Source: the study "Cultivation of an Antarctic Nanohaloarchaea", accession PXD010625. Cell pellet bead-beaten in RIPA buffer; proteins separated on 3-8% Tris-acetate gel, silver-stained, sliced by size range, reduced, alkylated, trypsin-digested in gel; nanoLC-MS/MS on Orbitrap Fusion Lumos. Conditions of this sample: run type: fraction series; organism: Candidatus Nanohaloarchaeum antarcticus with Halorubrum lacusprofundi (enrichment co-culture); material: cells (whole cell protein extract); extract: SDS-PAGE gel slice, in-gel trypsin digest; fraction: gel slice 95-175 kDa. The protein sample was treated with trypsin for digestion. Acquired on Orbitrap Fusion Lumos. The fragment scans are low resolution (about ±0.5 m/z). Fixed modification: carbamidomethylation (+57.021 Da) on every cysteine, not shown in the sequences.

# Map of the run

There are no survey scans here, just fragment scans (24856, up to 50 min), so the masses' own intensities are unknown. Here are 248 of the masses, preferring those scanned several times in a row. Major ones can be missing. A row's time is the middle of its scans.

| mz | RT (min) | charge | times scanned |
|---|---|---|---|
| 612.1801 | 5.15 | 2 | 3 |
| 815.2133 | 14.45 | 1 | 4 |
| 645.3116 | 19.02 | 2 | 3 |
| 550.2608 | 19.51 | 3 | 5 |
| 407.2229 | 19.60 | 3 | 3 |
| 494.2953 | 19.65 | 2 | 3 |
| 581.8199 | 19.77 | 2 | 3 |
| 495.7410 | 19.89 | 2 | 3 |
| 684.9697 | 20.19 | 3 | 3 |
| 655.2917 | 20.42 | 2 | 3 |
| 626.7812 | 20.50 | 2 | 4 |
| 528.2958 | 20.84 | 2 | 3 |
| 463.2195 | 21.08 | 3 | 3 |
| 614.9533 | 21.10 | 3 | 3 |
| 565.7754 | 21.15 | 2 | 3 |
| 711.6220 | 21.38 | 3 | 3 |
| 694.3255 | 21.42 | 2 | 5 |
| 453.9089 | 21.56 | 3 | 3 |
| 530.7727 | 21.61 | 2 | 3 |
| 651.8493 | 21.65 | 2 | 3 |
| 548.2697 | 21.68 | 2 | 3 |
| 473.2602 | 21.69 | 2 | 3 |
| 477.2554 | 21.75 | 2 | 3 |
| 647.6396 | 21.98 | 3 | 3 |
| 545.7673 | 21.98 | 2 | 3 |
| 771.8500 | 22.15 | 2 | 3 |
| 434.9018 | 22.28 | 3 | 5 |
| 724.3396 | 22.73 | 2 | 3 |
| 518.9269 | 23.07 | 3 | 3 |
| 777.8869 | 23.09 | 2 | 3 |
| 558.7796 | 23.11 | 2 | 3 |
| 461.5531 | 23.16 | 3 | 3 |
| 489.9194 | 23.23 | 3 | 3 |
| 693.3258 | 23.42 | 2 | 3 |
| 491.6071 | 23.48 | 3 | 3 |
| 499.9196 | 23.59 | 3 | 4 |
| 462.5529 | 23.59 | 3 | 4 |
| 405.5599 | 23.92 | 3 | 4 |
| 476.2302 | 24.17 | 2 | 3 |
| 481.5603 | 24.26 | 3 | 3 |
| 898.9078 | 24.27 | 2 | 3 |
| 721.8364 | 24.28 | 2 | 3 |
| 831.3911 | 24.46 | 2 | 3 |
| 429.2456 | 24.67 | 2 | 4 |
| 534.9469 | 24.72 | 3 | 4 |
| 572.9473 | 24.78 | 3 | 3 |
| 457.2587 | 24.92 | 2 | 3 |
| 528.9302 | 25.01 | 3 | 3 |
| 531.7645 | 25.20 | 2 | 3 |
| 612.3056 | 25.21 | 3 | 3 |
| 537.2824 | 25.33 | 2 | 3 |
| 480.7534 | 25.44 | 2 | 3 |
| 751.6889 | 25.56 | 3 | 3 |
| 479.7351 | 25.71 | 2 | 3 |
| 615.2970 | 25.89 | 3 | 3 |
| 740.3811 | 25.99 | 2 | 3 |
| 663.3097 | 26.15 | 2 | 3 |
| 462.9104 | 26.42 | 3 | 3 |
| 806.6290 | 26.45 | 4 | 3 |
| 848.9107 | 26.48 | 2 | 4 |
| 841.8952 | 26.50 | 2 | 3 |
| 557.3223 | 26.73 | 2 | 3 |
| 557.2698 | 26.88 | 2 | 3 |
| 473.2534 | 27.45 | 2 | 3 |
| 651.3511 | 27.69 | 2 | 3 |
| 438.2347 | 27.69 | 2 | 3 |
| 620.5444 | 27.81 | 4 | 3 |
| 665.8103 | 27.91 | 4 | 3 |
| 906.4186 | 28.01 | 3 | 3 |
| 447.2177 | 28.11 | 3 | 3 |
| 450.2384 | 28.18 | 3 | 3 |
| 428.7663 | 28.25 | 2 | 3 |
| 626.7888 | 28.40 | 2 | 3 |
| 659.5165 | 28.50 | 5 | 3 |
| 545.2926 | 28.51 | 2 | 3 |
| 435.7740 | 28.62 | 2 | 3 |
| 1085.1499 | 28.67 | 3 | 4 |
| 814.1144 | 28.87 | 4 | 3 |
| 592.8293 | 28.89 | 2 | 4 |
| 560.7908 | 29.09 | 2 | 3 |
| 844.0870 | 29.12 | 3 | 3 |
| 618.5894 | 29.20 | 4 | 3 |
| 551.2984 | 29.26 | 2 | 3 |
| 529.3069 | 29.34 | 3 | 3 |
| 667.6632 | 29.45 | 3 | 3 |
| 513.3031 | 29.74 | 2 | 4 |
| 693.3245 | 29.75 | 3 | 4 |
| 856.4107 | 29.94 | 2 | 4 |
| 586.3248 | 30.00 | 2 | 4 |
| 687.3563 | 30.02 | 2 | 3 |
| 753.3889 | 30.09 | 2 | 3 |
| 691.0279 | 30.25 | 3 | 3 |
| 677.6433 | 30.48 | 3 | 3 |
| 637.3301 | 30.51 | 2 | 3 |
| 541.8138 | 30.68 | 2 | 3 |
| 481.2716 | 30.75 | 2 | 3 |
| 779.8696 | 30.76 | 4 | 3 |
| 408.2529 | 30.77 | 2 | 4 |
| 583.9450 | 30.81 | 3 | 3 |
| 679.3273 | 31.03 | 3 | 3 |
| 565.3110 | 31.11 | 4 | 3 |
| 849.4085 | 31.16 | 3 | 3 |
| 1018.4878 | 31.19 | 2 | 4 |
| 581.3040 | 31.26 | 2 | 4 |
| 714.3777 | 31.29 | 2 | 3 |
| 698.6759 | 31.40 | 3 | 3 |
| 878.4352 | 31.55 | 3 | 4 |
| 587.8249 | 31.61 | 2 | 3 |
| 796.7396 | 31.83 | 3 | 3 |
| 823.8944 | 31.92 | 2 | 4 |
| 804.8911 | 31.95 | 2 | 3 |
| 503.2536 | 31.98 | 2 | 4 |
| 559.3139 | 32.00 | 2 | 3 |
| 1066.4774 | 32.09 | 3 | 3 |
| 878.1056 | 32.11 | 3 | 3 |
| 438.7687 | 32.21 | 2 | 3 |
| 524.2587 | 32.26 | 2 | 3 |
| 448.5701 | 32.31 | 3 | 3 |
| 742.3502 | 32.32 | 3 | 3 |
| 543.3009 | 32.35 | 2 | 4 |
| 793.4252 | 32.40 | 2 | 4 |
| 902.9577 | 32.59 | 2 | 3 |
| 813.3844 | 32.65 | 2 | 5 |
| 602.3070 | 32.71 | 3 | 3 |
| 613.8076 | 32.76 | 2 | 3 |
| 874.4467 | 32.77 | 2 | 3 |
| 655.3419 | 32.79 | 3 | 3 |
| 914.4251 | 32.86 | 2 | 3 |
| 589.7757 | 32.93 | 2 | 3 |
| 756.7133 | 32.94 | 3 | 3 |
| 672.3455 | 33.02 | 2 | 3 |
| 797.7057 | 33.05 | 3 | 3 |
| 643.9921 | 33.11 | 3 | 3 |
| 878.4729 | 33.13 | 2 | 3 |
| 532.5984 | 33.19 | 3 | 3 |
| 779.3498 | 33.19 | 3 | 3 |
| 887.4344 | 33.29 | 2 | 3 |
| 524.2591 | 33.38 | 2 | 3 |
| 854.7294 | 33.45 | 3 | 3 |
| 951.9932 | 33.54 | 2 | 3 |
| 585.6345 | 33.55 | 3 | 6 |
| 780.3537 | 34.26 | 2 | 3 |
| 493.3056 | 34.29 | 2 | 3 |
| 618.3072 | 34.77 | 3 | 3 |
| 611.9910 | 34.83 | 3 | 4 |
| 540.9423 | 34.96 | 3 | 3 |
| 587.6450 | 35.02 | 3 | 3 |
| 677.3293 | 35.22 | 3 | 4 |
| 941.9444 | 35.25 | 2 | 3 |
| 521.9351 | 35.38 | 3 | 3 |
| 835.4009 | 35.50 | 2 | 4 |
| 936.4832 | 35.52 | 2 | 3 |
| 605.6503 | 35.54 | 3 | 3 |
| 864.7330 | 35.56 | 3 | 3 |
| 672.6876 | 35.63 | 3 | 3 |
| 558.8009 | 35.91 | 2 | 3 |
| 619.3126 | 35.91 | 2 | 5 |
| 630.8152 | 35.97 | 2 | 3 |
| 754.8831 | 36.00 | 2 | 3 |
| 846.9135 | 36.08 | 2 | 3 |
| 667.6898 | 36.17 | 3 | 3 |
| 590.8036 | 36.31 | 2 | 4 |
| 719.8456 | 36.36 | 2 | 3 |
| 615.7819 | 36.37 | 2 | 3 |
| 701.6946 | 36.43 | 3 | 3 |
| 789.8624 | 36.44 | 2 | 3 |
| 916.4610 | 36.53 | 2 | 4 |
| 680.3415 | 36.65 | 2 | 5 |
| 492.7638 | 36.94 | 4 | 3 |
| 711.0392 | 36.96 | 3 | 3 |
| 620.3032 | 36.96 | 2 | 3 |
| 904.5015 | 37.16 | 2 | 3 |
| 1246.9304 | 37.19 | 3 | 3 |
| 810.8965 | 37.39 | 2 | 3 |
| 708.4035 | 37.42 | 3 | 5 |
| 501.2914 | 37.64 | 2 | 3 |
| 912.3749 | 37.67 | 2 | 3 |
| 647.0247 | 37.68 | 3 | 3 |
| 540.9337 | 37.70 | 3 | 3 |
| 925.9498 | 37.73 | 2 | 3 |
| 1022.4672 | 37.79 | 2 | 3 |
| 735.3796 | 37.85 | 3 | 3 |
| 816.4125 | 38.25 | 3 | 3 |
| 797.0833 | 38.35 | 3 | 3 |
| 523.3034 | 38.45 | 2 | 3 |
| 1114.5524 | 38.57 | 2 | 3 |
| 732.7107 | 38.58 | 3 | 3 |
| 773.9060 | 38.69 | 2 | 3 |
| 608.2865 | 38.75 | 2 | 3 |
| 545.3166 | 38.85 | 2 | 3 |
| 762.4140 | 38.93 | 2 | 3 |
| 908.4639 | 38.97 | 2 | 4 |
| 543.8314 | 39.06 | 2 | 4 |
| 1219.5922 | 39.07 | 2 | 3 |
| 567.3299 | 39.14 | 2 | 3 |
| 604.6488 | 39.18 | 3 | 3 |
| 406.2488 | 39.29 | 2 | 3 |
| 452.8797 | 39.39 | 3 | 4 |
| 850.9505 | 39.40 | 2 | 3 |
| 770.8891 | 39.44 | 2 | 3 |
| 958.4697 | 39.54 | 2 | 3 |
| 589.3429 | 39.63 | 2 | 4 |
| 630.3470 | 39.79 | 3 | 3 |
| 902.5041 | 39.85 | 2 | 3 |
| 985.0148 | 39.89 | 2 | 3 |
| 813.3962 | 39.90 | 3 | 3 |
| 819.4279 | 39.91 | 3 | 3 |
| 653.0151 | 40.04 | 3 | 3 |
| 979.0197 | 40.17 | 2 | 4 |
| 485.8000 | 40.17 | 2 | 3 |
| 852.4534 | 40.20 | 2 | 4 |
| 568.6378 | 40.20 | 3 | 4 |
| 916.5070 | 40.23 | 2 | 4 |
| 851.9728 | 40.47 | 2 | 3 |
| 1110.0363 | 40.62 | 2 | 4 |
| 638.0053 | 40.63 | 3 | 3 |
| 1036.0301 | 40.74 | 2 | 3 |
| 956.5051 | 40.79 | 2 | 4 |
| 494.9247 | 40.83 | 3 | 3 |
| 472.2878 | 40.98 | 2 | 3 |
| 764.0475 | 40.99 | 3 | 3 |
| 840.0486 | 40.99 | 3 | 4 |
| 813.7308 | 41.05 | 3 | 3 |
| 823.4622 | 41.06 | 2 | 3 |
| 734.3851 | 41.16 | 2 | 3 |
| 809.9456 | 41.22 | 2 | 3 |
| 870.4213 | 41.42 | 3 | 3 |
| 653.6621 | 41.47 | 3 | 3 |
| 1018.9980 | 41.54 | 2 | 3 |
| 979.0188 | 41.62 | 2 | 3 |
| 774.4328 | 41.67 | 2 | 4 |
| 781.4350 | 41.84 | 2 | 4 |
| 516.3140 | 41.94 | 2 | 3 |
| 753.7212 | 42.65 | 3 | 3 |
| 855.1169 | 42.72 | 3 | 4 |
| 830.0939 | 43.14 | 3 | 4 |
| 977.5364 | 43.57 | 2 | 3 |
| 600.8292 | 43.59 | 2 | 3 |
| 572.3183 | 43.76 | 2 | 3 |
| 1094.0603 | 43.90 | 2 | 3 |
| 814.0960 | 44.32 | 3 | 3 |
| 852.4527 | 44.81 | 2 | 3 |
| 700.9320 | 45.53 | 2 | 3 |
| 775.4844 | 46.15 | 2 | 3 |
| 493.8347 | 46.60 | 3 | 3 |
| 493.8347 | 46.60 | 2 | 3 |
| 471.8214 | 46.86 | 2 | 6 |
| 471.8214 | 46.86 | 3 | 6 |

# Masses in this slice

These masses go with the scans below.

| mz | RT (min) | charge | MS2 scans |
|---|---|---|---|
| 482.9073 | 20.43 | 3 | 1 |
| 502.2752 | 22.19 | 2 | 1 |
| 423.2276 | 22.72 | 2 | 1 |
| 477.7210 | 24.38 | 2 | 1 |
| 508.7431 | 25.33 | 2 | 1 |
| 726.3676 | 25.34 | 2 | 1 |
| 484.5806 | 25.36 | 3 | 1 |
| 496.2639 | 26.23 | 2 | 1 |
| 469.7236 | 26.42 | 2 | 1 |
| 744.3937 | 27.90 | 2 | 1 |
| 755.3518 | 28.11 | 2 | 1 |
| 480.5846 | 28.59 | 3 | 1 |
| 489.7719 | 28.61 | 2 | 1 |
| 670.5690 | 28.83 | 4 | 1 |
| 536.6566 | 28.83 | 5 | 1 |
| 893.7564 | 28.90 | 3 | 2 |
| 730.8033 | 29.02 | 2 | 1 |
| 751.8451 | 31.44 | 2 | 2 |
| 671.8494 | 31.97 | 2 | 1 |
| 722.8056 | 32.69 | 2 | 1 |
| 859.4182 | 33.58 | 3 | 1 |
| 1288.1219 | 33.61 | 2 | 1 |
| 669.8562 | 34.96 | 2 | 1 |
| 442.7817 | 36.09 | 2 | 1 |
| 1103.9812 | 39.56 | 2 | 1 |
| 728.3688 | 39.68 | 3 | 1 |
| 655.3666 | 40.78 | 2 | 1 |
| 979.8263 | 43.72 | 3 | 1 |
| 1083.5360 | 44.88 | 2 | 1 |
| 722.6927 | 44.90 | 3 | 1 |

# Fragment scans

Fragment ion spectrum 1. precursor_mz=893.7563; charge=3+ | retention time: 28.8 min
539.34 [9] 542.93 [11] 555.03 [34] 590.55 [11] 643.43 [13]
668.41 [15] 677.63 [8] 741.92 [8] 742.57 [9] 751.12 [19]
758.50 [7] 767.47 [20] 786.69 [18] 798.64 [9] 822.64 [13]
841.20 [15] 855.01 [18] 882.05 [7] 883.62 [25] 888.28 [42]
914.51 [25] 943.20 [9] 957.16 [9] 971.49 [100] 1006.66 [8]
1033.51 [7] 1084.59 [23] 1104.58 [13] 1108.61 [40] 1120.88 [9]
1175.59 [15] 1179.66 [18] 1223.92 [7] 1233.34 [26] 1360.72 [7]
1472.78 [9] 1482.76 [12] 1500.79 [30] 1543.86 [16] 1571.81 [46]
Peak identities:
  539.34 y4
  542.93 b9^2+
  555.03 y9^2+
  590.55 y10^2+ or b10-H2O^2+
  668.41 y5
  677.63 b12-H2O^2+
  741.92 y13^2+ or b13-H2O^2+
  751.12 b13^2+
  758.50 b6
  767.47 y6
  786.69 b14^2+
  798.64 y14^2+
  822.64 y21^3+
  855.01 b15^2+
  883.62 b16^2+
  914.51 y7
  957.16 b17^2+
  971.49 y8
  1006.66 b18^2+
  1084.59 b9
  1108.61 y9
  1179.66 y10
  1233.34 y21^2+
  1482.76 y13
  1500.79 b13
  1571.81 b14
Match: TLSHYRPNDLSSEAHGFVENSYR
P(correct): 99%

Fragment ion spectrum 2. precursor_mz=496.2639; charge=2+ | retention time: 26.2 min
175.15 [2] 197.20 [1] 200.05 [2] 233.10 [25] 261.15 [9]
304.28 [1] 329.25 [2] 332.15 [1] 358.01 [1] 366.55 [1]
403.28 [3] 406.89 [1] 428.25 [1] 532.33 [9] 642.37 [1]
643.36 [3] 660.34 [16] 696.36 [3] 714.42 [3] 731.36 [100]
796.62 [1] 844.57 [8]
Peak identities:
  175.15 y1
  233.10 a2
  261.15 b2
  403.28 y3
  532.33 y4
  642.37 y5-H2O
  643.36 y5-NH3
  660.34 y5
  714.42 y6-NH3
  731.36 y6
  844.57 y7
Match: FIAQEVER
P(correct): 99%

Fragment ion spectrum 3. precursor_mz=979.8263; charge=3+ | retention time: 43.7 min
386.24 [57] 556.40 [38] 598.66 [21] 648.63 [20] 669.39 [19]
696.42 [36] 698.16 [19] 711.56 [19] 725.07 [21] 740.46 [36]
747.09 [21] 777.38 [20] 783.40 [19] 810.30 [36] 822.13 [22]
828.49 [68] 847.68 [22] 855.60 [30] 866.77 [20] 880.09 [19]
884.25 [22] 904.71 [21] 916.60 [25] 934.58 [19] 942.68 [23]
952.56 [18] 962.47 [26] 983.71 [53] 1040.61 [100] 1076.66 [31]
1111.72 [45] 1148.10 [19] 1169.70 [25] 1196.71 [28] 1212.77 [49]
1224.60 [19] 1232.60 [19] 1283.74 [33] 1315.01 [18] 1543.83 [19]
Peak identities:
  386.24 y4
  556.40 y6
  648.63 b14^2+
  669.39 y7
  698.16 b15^2+
  740.46 y8
  822.13 y18^2+
  828.49 b9
  855.60 y9
  983.71 y11
  1040.61 y12
  1111.72 y13
  1196.71 b13
  1212.77 y14
  1283.74 y15
  1543.83 y17
Match: LAADDATAVPAEAVVEMATAGGADALGLPGGR
P(correct): 90%

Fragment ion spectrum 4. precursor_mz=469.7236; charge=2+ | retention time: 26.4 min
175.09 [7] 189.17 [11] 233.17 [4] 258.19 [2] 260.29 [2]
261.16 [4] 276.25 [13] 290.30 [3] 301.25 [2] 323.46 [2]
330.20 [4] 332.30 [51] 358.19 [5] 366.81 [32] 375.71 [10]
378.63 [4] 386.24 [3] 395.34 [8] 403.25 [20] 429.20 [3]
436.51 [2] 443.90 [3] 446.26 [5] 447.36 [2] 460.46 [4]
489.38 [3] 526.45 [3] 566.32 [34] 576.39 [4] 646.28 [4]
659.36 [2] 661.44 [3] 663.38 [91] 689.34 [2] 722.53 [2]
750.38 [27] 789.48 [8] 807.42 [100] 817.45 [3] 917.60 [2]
Peak identities:
  175.09 y1
  189.17 b2
  258.19 b3-H2O
  276.25 b3
  290.30 y2
  332.30 y5^2+
  366.81 y6-H2O^2+
  375.71 y6^2+
  386.24 y3-NH3
  403.25 y3
  566.32 y4
  646.28 y5-NH3
  663.38 y5
  750.38 y6
  789.48 y7-H2O
  807.42 y7
Match: MGSPYLDR
P(correct): 99%

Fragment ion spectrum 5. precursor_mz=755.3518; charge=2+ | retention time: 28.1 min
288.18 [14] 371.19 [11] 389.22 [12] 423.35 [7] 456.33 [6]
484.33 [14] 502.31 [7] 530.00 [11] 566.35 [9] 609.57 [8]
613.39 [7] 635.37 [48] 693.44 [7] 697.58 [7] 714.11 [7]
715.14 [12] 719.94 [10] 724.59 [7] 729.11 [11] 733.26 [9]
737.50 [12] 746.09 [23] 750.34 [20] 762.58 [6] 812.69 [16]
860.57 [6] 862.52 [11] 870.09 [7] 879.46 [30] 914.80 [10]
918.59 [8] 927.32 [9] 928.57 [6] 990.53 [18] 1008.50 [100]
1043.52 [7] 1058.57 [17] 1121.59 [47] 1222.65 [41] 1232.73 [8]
Peak identities:
  288.18 b3
  371.19 b4-H2O
  389.22 b4
  423.35 y3
  484.33 b5-H2O
  502.31 b5
  613.39 b6-H2O
  635.37 y5
  750.34 y6
  862.52 y7-NH3
  879.46 y7
  990.53 y8-H2O
  1008.50 y8
  1121.59 y9
  1222.65 y10
Match: TGETLEEDPDYIK
P(correct): 99%

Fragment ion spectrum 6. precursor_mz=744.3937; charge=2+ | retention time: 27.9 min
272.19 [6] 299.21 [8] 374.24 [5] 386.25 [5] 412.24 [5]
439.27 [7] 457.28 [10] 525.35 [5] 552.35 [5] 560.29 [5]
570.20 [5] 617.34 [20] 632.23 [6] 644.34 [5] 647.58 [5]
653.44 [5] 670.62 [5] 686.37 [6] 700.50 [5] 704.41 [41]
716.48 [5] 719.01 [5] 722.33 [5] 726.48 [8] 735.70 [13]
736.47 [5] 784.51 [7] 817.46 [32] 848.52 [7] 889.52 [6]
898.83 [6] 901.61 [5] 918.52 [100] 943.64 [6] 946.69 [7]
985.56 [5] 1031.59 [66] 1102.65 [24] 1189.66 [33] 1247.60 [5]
Peak identities:
  299.21 b3
  374.24 y3
  386.25 b4
  439.27 b5-H2O
  457.28 b5
  552.35 b6-H2O
  560.29 y5
  617.34 y6
  653.44 b7-H2O
  686.37 y7-H2O
  704.41 y7
  735.70 precursor-H2O^2+
  784.51 b8
  817.46 y8
  918.52 y9
  985.56 b11
  1031.59 y10
  1102.65 y11
  1189.66 y12
Match: LGQSAITLSGGEAQR
P(correct): 99%

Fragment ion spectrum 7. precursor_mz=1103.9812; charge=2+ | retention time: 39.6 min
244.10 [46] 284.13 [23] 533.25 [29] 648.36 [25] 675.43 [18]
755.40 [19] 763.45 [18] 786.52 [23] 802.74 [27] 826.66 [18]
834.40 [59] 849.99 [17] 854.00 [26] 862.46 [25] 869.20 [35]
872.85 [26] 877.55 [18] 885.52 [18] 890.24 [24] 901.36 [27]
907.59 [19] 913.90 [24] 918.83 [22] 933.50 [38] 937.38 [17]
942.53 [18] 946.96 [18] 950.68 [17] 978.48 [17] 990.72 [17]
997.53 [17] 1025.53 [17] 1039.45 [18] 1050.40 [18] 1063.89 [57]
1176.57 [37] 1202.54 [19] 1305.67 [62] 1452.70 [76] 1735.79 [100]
Peak identities:
  244.10 b2
  533.25 y4
  648.36 y5
  755.40 b6
  763.45 y6
  834.40 y7
  885.52 b7-NH3
  933.50 y8
  1176.57 y10
  1305.67 y11
  1452.70 y12
  1735.79 y14
Match: DQLDPWFENEVADDWAEK
P(correct): 99%

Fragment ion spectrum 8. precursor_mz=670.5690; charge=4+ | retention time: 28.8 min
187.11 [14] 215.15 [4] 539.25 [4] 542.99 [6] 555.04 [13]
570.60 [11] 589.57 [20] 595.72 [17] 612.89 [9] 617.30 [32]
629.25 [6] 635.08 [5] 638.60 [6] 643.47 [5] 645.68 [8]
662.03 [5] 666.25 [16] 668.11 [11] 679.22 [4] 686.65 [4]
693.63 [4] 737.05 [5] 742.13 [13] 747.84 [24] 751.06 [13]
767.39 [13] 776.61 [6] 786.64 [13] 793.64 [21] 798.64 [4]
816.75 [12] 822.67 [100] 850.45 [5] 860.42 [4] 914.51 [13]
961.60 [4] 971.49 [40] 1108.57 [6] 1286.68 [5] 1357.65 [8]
Same neutral mass as scan 1, in a different charge state and at about the same time. Recurring here: that scan's y4, y6, y7, y8, y9, y9^2+, y14^2+ and y21^3+.
Peak identities:
  187.11 a2
  215.15 b2
  539.25 y4
  542.99 b9^2+
  555.04 y9^2+
  570.60 b15^3+
  589.57 b16^3+
  666.25 precursor-H2O^4+
  686.65 b12^2+
  693.63 y18^3+
  742.13 y13^2+ or b13-H2O^2+
  747.84 y19^3+
  751.06 b13^2+
  767.39 y6
  786.64 b14^2+
  793.64 y20^3+
  798.64 y14^2+
  816.75 y21-H2O^3+ or y21-NH3^3+
  822.67 y21^3+
  860.42 y22^3+
  914.51 y7
  961.60 y17^2+
  971.49 y8
  1108.57 y9
Match: TLSHYRPNDLSSEAHGFVENSYR
P(correct): 99%

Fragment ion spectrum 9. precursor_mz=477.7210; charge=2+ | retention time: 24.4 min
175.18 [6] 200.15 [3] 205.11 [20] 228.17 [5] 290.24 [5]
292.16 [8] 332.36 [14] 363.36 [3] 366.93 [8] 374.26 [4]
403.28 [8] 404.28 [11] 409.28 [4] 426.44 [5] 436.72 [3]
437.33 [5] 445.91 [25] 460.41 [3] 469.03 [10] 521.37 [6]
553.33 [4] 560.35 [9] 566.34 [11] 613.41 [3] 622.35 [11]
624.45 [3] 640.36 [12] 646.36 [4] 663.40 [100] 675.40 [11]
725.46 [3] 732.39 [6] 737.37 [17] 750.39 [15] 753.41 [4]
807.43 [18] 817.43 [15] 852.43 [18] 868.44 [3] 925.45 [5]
Relative to scan 4, the neutral mass is about 15.99 Da heavier. Recurring here: scan 4's y1, y2, y3, y4, y5, y5^2+, y6 and y7. Moved by the same mass: scan 4's b2 to 205.11, b3 to 292.16.
Peak identities:
  175.18 y1
  205.11 b2
  290.24 y2
  292.16 b3
  332.36 y5^2+
  403.28 y3
  404.28 y7^2+
  469.03 precursor-H2O^2+
  566.34 y4
  646.36 y5-NH3
  663.40 y5
  732.39 y6-H2O
  750.39 y6
  807.43 y7
Match: M[Oxidation]GSPYLDR
P(correct): 99%

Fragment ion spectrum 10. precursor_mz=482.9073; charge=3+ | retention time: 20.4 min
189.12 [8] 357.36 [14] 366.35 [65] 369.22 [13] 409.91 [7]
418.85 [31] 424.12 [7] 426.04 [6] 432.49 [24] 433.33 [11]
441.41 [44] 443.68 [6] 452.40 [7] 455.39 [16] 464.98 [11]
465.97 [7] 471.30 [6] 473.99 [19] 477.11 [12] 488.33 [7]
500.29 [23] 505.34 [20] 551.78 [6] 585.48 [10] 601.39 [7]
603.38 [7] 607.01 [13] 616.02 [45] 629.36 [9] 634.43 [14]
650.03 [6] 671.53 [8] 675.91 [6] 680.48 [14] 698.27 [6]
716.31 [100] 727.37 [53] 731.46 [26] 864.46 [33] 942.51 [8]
Peak identities:
  189.12 a2
  357.36 y6-H2O^2+
  366.35 y6^2+
  424.12 y7^2+
  477.11 precursor-H2O^3+
  505.34 y4
  601.39 b5
  607.01 y10-H2O^2+
  616.02 y10^2+
  634.43 y5
  671.53 y11-H2O^2+
  680.48 y11^2+
  698.27 b6-H2O
  716.31 b6
  731.46 y6
  942.51 b8
Match: SEDRLDPETKEK
P(correct): 99%

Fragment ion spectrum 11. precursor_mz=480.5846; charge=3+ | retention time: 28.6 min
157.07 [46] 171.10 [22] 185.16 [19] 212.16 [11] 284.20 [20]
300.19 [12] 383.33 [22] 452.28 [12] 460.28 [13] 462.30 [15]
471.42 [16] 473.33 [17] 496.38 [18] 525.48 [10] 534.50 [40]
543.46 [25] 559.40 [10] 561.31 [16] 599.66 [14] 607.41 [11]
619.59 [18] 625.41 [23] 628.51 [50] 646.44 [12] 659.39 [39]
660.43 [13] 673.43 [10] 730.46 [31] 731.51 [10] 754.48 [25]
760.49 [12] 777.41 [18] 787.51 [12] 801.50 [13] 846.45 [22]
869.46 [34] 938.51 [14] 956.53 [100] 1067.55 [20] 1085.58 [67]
Peak identities:
  157.07 a2
  185.16 b2
  284.20 y2
  383.33 y3
  496.38 y4
  534.50 y9-H2O^2+
  543.46 y9^2+
  599.66 y10^2+
  607.41 y5-H2O
  619.59 y11-H2O^2+
  625.41 y5
  628.51 y11^2+
  754.48 y6
  869.46 y7
  938.51 y8-H2O
  956.53 y8
  1067.55 y9-H2O
  1085.58 y9
Match: ALGLESDEEIVHK
P(correct): 99%

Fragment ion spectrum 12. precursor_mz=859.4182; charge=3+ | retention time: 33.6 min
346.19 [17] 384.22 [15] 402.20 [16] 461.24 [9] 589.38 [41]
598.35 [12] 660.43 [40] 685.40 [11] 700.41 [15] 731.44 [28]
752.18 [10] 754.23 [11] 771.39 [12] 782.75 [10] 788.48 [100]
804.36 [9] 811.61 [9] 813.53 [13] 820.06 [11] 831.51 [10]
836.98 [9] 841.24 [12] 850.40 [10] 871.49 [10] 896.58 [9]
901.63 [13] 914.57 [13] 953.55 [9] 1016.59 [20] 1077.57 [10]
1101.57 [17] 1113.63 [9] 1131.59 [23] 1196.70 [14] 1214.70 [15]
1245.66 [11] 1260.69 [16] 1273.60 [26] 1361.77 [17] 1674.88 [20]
Peak identities:
  346.19 y3
  384.22 b5-H2O
  402.20 b5
  589.38 y6
  598.35 b7
  660.43 y7
  685.40 b8
  731.44 y8
  771.39 b16-H2O^2+ or y9-NH3
  788.48 y9
  871.49 b10
  901.63 y10
  1016.59 y11
  1101.57 b12
  1113.63 y12-H2O
  1131.59 y12
  1214.70 b13
  1260.69 y13
  1361.77 y14
  1674.88 b17
Match: ATGATPVSSVDDLTEDDLGAAGSVAQK as its M+1 isotope
P(correct): 99%

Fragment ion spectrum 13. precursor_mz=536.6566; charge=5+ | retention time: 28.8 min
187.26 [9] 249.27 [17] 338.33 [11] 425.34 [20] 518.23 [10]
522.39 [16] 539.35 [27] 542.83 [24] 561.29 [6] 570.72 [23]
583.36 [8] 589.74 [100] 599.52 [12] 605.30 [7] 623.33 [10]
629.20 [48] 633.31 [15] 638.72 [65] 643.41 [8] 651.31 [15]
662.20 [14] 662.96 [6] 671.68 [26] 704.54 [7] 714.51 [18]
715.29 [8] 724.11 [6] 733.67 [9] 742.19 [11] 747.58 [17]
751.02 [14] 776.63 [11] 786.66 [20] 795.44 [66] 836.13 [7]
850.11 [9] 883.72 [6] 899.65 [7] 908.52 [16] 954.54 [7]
The same neutral mass as scan 8, in a different charge state and at about the same time. Recurring here: that scan's b9^2+, b13^2+, b14^2+, b16^3+ and y4.
Peak identities:
  187.26 a2
  338.33 y2
  425.34 y3
  522.39 y4-NH3
  539.35 y4
  542.83 b9^2+
  589.74 b16^3+
  599.52 b10^2+
  638.72 b17^3+
  651.31 y5-NH3
  671.68 b18^3+
  714.51 b19^3+
  742.19 y13^2+ or b13-H2O^2+
  751.02 b13^2+
  786.66 b14^2+
  836.13 b22^3+
  883.72 b16^2+
  954.54 y8-NH3
Match: TLSHYRPNDLSSEAHGFVENSYR
P(correct): 99%

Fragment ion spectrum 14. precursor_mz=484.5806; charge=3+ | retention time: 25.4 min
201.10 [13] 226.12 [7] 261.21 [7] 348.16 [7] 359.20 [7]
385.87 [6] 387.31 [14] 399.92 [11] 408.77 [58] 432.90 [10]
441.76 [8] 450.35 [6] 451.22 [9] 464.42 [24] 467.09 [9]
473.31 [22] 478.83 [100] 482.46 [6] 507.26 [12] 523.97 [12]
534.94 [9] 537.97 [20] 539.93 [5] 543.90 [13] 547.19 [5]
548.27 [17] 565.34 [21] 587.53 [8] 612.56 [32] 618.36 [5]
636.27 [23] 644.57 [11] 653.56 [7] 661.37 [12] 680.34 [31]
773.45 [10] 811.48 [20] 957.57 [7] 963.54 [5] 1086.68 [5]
Peak identities:
  201.10 a2
  261.21 y2
  348.16 b3-H2O
  387.31 y6^2+
  399.92 b7-H2O^2+
  408.77 b7^2+ or y10^3+
  441.76 y11^3+
  464.42 b8-H2O^2+
  473.31 b8^2+
  478.83 precursor-H2O^3+
  507.26 y4
  534.94 y9-H2O^2+
  537.97 b9-H2O^2+
  543.90 y9^2+
  547.19 b9^2+
  548.27 b5-H2O
  587.53 b10-H2O^2+
  612.56 y10^2+
  618.36 y5-H2O
  636.27 y5
  644.57 b11-H2O^2+
  773.45 y6
  957.57 y8
  1086.68 y9
Match: EVHEAIHEFVNK
P(correct): 99%

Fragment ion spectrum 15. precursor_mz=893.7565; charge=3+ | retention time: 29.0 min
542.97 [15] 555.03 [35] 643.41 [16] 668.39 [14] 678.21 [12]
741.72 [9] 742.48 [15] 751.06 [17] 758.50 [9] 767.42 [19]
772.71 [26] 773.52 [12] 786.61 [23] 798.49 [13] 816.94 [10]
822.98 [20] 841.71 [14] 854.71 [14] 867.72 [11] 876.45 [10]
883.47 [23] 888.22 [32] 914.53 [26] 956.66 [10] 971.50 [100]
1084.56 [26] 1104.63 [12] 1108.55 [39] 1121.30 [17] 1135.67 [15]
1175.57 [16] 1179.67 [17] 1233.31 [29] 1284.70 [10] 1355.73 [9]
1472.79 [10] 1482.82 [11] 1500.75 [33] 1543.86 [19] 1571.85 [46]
The same precursor as scan 1 and at about the same time. Recurring here: that scan's y5, y6, y7, y8, y9, y9^2+, y14^2+ and y21^2+.
Peak identities:
  542.97 b9^2+
  555.03 y9^2+
  668.39 y5
  751.06 b13^2+
  758.50 b6
  767.42 y6
  786.61 b14^2+
  798.49 y14^2+
  883.47 b16^2+
  914.53 y7
  971.50 y8
  1084.56 b9
  1108.55 y9
  1121.30 y19^2+
  1179.67 y10 or b10-H2O
  1233.31 y21^2+
  1284.70 b11
  1482.82 y13 or b13-H2O
  1500.75 b13
  1571.85 b14
Match: TLSHYRPNDLSSEAHGFVENSYR
P(correct): 99%

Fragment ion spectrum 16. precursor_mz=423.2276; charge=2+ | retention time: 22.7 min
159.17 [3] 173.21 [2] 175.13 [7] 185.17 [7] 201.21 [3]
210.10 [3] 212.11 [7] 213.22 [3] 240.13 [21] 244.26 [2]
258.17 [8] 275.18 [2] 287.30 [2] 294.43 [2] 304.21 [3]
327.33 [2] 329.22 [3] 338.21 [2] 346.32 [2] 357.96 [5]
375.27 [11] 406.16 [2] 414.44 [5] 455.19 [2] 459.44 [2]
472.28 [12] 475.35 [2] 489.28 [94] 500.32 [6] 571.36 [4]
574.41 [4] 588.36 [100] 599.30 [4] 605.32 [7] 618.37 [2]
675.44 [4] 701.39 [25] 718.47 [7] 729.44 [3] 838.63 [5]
Peak identities:
  175.13 y1
  240.13 b3-H2O
  258.17 b3
  304.21 y2
  329.22 a4
  375.27 y3
  414.44 precursor-H2O^2+
  472.28 y4-NH3
  489.28 y4
  571.36 y5-NH3
  588.36 y5
  701.39 y6
Match: GSLVNAER
P(correct): 98%

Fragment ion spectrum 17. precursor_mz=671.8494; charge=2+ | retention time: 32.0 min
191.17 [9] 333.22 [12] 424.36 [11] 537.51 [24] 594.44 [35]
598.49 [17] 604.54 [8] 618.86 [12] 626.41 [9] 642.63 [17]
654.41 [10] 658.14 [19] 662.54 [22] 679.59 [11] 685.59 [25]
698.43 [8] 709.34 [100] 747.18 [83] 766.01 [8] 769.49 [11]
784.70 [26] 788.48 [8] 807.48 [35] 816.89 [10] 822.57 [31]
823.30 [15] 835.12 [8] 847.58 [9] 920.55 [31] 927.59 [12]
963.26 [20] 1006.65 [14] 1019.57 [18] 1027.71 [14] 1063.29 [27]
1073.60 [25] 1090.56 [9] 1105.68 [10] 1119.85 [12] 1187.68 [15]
Peak identities: no ion series assigned
Match: not identified

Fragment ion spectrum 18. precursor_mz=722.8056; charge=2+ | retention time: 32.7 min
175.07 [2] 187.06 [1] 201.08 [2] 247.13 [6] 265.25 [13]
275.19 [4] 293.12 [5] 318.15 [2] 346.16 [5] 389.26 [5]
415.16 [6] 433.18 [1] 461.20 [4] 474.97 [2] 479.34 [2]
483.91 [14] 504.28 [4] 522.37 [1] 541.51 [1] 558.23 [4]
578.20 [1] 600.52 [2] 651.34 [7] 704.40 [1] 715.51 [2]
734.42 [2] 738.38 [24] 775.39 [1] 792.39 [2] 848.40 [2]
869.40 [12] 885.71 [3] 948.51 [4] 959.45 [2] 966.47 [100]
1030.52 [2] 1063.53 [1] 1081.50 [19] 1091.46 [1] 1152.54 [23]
Peak identities:
  175.07 y1
  265.25 a2
  275.19 b2-H2O
  293.12 b2
  346.16 b3-H2O
  389.26 y3
  461.20 b4-H2O
  474.97 y8-H2O^2+
  483.91 y8^2+
  504.28 y4
  558.23 b5-H2O
  651.34 y5
  738.38 y6
  869.40 y7
  948.51 y8-H2O
  966.47 y8
  1063.53 y9-H2O
  1081.50 y9
  1152.54 y10
Match: EYADPMSFDVDR
P(correct): 99%

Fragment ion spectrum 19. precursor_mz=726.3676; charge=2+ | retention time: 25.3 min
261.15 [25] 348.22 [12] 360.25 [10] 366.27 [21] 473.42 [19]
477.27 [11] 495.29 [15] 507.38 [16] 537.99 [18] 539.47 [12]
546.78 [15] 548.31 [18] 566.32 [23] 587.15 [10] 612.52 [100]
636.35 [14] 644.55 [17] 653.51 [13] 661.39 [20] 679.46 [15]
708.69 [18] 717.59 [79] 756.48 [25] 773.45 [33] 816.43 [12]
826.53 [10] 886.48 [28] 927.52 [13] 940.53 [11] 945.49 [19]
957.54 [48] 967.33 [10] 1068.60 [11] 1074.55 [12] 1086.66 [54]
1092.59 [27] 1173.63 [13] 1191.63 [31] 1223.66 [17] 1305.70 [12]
Same neutral mass as scan 14, at another charge and at about the same time. The peaks in common include scan 14's b9^2+, y2, y4, y5, y6, y8, y9 and y10^2+.
Peak identities:
  261.15 y2
  348.22 b3-H2O
  360.25 y3
  366.27 b3
  473.42 b8^2+
  477.27 b4-H2O
  495.29 b4
  507.38 y4
  546.78 b9^2+
  548.31 b5-H2O
  566.32 b5
  612.52 y10^2+
  636.35 y5
  661.39 b6-H2O
  679.46 b6
  717.59 precursor-H2O^2+
  756.48 y6-NH3
  773.45 y6
  816.43 b7
  886.48 y7
  927.52 b8-H2O
  940.53 y8-NH3
  945.49 b8
  957.54 y8
  1068.60 y9-H2O
  1074.55 b9-H2O
  1086.66 y9
  1092.59 b9
  1173.63 b10-H2O
  1191.63 b10
  1223.66 y10
  1305.70 b11
Match: EVHEAIHEFVNK
P(correct): 99%

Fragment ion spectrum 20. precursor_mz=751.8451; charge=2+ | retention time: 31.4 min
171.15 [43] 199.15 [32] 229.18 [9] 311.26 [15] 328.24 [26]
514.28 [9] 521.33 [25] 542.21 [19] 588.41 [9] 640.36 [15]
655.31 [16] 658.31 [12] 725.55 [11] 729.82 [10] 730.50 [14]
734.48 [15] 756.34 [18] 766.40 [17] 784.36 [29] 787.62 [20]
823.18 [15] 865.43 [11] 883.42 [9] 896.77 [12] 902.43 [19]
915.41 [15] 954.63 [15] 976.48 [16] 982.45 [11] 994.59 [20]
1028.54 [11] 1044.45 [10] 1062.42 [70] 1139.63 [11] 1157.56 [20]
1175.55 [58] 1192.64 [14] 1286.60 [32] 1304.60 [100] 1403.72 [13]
Peak identities:
  171.15 a2
  199.15 b2
  311.26 y2
  328.24 b3
  521.33 y4
  588.41 y9^2+
  640.36 y5-H2O
  658.31 y5
  902.43 y7
  982.45 b8
  1044.45 y8-H2O
  1062.42 y8
  1157.56 y9-H2O
  1175.55 y9
  1192.64 b10
  1286.60 y10-H2O
  1304.60 y10
  1403.72 y11
Match: VVELCDEHPLYE
P(correct): 99%

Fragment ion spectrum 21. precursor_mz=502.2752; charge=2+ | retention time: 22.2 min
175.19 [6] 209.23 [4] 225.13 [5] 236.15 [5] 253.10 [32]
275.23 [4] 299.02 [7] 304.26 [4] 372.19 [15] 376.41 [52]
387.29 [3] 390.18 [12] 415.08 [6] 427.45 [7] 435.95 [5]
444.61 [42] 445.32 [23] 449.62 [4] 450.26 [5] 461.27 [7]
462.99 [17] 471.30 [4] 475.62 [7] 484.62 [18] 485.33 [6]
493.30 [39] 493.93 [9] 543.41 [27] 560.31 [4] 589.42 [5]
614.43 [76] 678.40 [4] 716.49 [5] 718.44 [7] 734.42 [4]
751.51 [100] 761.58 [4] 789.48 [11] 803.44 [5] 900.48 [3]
Peak identities:
  175.19 y1
  225.13 a2
  236.15 b2-NH3
  253.10 b2
  372.19 b3-H2O
  376.41 y7^2+
  387.29 y3
  390.18 b3
  461.27 b4
  493.30 precursor-H2O^2+
  543.41 y5
  560.31 b5
  589.42 a6
  614.43 y6
  716.49 b7
  734.42 y7-NH3
  751.51 y7
Match: DHHAVGVLR
P(correct): 99%

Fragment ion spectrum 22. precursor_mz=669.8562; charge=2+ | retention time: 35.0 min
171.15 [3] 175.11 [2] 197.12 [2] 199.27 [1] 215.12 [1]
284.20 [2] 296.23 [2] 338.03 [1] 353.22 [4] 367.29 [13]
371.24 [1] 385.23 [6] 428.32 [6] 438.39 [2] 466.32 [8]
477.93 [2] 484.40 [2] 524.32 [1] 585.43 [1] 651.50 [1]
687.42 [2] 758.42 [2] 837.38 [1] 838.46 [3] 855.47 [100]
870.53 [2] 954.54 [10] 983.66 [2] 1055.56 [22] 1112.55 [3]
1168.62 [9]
Peak identities:
  171.15 b2
  175.11 y1
  284.20 b3
  367.29 b4-H2O
  385.23 b4
  428.32 y7^2+
  466.32 b5-H2O
  484.40 b5
  524.32 y4
  838.46 y7-NH3
  855.47 y7
  954.54 y8
  1055.56 y9
  1168.62 y10
Match: AVITVPAYFSDR
P(correct): 99%

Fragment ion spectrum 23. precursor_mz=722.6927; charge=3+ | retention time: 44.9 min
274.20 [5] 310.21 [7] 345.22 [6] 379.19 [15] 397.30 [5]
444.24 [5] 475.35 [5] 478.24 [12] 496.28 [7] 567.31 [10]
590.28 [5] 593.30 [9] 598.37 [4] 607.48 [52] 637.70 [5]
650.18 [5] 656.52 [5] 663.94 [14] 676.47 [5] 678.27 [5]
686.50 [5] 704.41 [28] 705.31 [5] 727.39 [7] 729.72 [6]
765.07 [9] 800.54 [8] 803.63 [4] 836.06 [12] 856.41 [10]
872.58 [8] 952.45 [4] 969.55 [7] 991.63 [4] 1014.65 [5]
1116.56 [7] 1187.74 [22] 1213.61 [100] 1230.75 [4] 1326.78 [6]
Peak identities:
  310.21 b3
  379.19 b4-H2O
  397.30 b4
  475.35 y4
  478.24 b5-H2O
  496.28 b5
  567.31 b6
  590.28 y5
  598.37 y10-H2O^2+
  607.48 y10^2+
  663.94 y11^2+
  727.39 y6
  765.07 y13^2+
  800.54 y14^2+
  836.06 y15^2+
  856.41 y7
  952.45 y8-NH3
  1116.56 y9
  1213.61 y10
  1326.78 y11
Match: [Gln->pyro-Glu]-QVVSVAAAMIPFLEHDDANR
P(correct): 99%

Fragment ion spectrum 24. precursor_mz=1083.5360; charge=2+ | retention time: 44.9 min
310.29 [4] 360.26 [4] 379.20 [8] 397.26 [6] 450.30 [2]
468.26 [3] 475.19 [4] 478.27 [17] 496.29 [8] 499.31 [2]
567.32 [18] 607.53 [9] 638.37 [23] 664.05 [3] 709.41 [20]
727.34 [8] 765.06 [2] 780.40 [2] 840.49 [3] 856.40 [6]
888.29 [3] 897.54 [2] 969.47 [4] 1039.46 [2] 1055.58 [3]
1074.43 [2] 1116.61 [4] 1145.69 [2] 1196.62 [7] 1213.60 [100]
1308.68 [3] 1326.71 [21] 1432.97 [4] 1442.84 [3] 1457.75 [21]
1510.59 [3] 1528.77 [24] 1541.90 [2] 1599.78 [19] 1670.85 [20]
Same neutral mass as scan 23, in a different charge state and at about the same time. Shared peaks include scan 23's y6, y7, y9, y10, y10^2+, y11, y11^2+ and y13^2+.
Peak identities:
  310.29 b3
  360.26 y3
  379.20 b4-H2O
  397.26 b4
  468.26 a5
  475.19 y4
  478.27 b5-H2O
  496.29 b5
  567.32 b6
  607.53 y10^2+
  638.37 b7
  664.05 y11^2+
  709.41 b8
  727.34 y6
  765.06 y13^2+
  840.49 b9
  856.40 y7
  969.47 y8
  1116.61 y9
  1196.62 y10-NH3
  1213.60 y10
  1308.68 y11-H2O
  1326.71 y11
  1457.75 y12
  1528.77 y13
  1599.78 y14
  1670.85 y15
Match: [Gln->pyro-Glu]-QVVSVAAAMIPFLEHDDANR
P(correct): 99%

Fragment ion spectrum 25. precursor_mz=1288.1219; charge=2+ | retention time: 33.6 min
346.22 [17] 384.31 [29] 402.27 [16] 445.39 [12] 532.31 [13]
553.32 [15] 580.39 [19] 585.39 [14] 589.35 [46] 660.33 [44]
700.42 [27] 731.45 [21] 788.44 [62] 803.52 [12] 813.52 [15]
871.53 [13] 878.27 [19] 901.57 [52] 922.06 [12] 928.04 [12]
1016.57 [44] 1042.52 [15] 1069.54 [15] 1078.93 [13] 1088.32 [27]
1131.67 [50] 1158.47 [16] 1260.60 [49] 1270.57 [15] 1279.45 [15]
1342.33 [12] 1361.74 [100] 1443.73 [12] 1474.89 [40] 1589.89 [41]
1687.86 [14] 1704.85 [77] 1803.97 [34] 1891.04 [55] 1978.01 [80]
Peak identities:
  346.22 y3
  384.31 b5-H2O
  402.27 b5
  445.39 y4
  532.31 y5
  580.39 b7-H2O
  589.35 y6
  660.33 y7
  731.45 y8
  788.44 y9
  871.53 b10
  901.57 y10
  1016.57 y11
  1131.67 y12
  1260.60 y13
  1279.45 precursor-H2O^2+
  1361.74 y14
  1474.89 y15
  1589.89 y16
  1687.86 y17-NH3
  1704.85 y17
  1803.97 y18
  1891.04 y19
  1978.01 y20
Match: ATGATPVSSVDDLTEDDLGAAGSVAQK
P(correct): 99%

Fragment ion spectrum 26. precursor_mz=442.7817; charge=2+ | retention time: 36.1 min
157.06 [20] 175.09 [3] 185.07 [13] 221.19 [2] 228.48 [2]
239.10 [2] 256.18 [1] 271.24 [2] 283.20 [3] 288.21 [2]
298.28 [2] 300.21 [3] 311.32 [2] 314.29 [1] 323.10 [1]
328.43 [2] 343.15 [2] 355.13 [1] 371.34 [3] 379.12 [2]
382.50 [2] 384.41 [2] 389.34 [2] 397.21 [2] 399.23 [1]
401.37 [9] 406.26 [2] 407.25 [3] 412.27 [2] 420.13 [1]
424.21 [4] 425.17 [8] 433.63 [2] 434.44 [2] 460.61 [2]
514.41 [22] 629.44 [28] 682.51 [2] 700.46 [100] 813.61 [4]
Peak identities:
  157.06 a2 or y1-H2O
  175.09 y1
  185.07 b2
  271.24 y2-NH3
  288.21 y2
  371.34 b4
  384.41 y3-NH3
  401.37 y3
  407.25 y7^2+
  514.41 y4
  629.44 y5
  700.46 y6
  813.61 y7
Match: ALADLILR
P(correct): 99%

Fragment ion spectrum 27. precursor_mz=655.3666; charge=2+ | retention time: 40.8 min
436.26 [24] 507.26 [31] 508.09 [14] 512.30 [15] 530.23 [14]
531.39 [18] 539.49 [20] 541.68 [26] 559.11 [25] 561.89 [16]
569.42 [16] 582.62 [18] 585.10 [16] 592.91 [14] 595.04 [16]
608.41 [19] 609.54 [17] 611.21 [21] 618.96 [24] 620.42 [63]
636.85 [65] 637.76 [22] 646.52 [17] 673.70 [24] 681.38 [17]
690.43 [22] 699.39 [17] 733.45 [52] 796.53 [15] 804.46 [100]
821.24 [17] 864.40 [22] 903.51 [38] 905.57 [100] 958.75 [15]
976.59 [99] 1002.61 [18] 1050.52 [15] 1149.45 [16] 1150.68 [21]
Peak identities:
  436.26 y4
  507.26 y5
  508.09 y5 13C
  620.42 y6
  646.52 precursor-H2O^2+
  690.43 b7
  733.45 y7
  804.46 y8
  905.57 y9
  976.59 y10
Match: YGIATAILAGFGR
P(correct): 99%

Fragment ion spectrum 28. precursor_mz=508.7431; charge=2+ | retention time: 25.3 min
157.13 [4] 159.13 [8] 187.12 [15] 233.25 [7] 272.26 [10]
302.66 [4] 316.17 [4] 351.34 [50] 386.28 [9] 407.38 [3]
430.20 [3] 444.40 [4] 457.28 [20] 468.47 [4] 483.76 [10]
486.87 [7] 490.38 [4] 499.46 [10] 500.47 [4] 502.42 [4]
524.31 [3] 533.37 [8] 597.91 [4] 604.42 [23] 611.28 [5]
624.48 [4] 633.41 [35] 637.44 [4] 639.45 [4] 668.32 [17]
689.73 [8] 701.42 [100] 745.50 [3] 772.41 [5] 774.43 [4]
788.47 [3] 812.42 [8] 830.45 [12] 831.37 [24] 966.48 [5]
Peak identities:
  157.13 y1-H2O
  159.13 a2
  187.12 b2
  272.26 y2
  302.66 y5^2+
  316.17 b3
  351.34 y6^2+
  386.28 y3
  457.28 y4
  604.42 y5
  701.42 y6
  745.50 b7
  812.42 y7-H2O
  830.45 y7
Match: GEEPFANPR
P(correct): 98%

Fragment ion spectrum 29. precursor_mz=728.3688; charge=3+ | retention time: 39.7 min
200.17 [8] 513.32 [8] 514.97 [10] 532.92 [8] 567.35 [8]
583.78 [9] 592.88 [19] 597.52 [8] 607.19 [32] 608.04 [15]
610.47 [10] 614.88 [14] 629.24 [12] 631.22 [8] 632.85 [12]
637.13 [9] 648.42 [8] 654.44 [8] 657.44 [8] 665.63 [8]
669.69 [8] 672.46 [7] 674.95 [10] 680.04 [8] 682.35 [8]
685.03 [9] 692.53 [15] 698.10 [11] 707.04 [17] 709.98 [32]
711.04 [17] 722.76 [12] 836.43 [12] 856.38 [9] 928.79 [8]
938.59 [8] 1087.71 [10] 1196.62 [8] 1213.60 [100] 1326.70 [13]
Against scan 24, this peptide measures about 17.03 Da heavier. Shared peaks include that scan's y7, y10, y10^2+ and y11. Shifted by that mass: scan 24's b5 to 513.32.
Peak identities:
  200.17 a2
  513.32 b5
  567.35 b6-NH3
  607.19 y10^2+
  722.76 precursor-H2O^3+
  856.38 y7
  928.79 y17^2+
  1196.62 b12-H2O or y10-NH3
  1213.60 y10
  1326.70 y11
Match: QVVSVAAAMIPFLEHDDANR
P(correct): 90%

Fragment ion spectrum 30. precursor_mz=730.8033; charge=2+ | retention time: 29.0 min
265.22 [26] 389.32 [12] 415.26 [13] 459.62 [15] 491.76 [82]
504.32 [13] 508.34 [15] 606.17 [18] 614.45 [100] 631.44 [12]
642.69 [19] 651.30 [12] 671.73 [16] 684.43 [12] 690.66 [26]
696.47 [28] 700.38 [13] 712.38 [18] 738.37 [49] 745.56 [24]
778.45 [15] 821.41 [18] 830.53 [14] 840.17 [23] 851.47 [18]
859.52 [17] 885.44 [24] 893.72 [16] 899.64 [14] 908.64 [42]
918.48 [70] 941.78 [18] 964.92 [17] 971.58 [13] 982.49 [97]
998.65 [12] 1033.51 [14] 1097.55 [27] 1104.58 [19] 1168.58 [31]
Compared with scan 18, this peptide measures about 16.00 Da heavier. Recurring here: scan 18's y3, y4, y5 and y6. Shifted by that mass, divided by the ion's charge: scan 18's y7 to 885.44, y8 to 982.49, y8^2+ to 491.76, y9 to 1097.55, y10 to 1168.58.
Peak identities:
  265.22 a2
  389.32 y3
  491.76 y8^2+
  504.32 y4
  651.30 y5
  738.37 y6
  885.44 y7
  982.49 y8
  1097.55 y9
  1168.58 y10
Match: EYADPM[Oxidation]SFDVDR
P(correct): 99%

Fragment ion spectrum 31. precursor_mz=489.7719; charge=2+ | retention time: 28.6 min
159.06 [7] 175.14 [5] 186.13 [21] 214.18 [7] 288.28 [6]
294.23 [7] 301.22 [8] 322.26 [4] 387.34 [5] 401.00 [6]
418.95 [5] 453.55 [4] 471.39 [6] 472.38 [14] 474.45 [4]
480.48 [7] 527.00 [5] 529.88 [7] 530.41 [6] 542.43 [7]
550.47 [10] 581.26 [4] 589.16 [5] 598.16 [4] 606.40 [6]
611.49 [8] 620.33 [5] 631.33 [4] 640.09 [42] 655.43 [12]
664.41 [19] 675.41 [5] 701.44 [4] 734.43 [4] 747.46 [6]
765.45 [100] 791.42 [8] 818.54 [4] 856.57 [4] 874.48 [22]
Peak identities:
  175.14 y1
  186.13 a2
  214.18 b2
  288.28 y2
  387.34 y3
  550.47 y4
  664.41 y5
  747.46 y6-H2O
  765.45 y6
Match: NVTNYVLR
P(correct): 99%

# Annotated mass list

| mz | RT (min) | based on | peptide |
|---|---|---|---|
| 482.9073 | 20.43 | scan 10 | SEDRLDPETKEK |
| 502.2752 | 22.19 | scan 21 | DHHAVGVLR |
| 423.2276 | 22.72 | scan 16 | GSLVNAER |
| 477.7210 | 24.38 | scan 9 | M[Oxidation]GSPYLDR |
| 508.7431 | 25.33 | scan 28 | GEEPFANPR |
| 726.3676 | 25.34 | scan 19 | EVHEAIHEFVNK |
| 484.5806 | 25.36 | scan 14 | EVHEAIHEFVNK |
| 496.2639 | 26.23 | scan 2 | FIAQEVER |
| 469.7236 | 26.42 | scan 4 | MGSPYLDR |
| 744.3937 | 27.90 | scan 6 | LGQSAITLSGGEAQR |
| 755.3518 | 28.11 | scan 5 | TGETLEEDPDYIK |
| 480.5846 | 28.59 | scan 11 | ALGLESDEEIVHK |
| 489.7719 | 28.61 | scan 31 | NVTNYVLR |
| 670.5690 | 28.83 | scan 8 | TLSHYRPNDLSSEAHGFVENSYR |
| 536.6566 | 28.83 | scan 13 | TLSHYRPNDLSSEAHGFVENSYR |
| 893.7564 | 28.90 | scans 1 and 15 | TLSHYRPNDLSSEAHGFVENSYR |
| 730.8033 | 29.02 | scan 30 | EYADPM[Oxidation]SFDVDR |
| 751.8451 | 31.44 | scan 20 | VVELCDEHPLYE |
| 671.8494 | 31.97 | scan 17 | unlabelled |
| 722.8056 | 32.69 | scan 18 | EYADPMSFDVDR |
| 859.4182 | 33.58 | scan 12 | ATGATPVSSVDDLTEDDLGAAGSVAQK as its M+1 isotope |
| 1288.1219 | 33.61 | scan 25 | ATGATPVSSVDDLTEDDLGAAGSVAQK |
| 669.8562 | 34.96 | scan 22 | AVITVPAYFSDR |
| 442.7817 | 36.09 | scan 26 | ALADLILR |
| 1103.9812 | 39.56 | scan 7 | DQLDPWFENEVADDWAEK |
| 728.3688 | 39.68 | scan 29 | QVVSVAAAMIPFLEHDDANR |
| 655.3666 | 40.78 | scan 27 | YGIATAILAGFGR |
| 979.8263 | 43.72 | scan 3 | LAADDATAVPAEAVVEMATAGGADALGLPGGR |
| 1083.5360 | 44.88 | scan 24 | [Gln->pyro-Glu]-QVVSVAAAMIPFLEHDDANR |
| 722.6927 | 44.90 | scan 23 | [Gln->pyro-Glu]-QVVSVAAAMIPFLEHDDANR |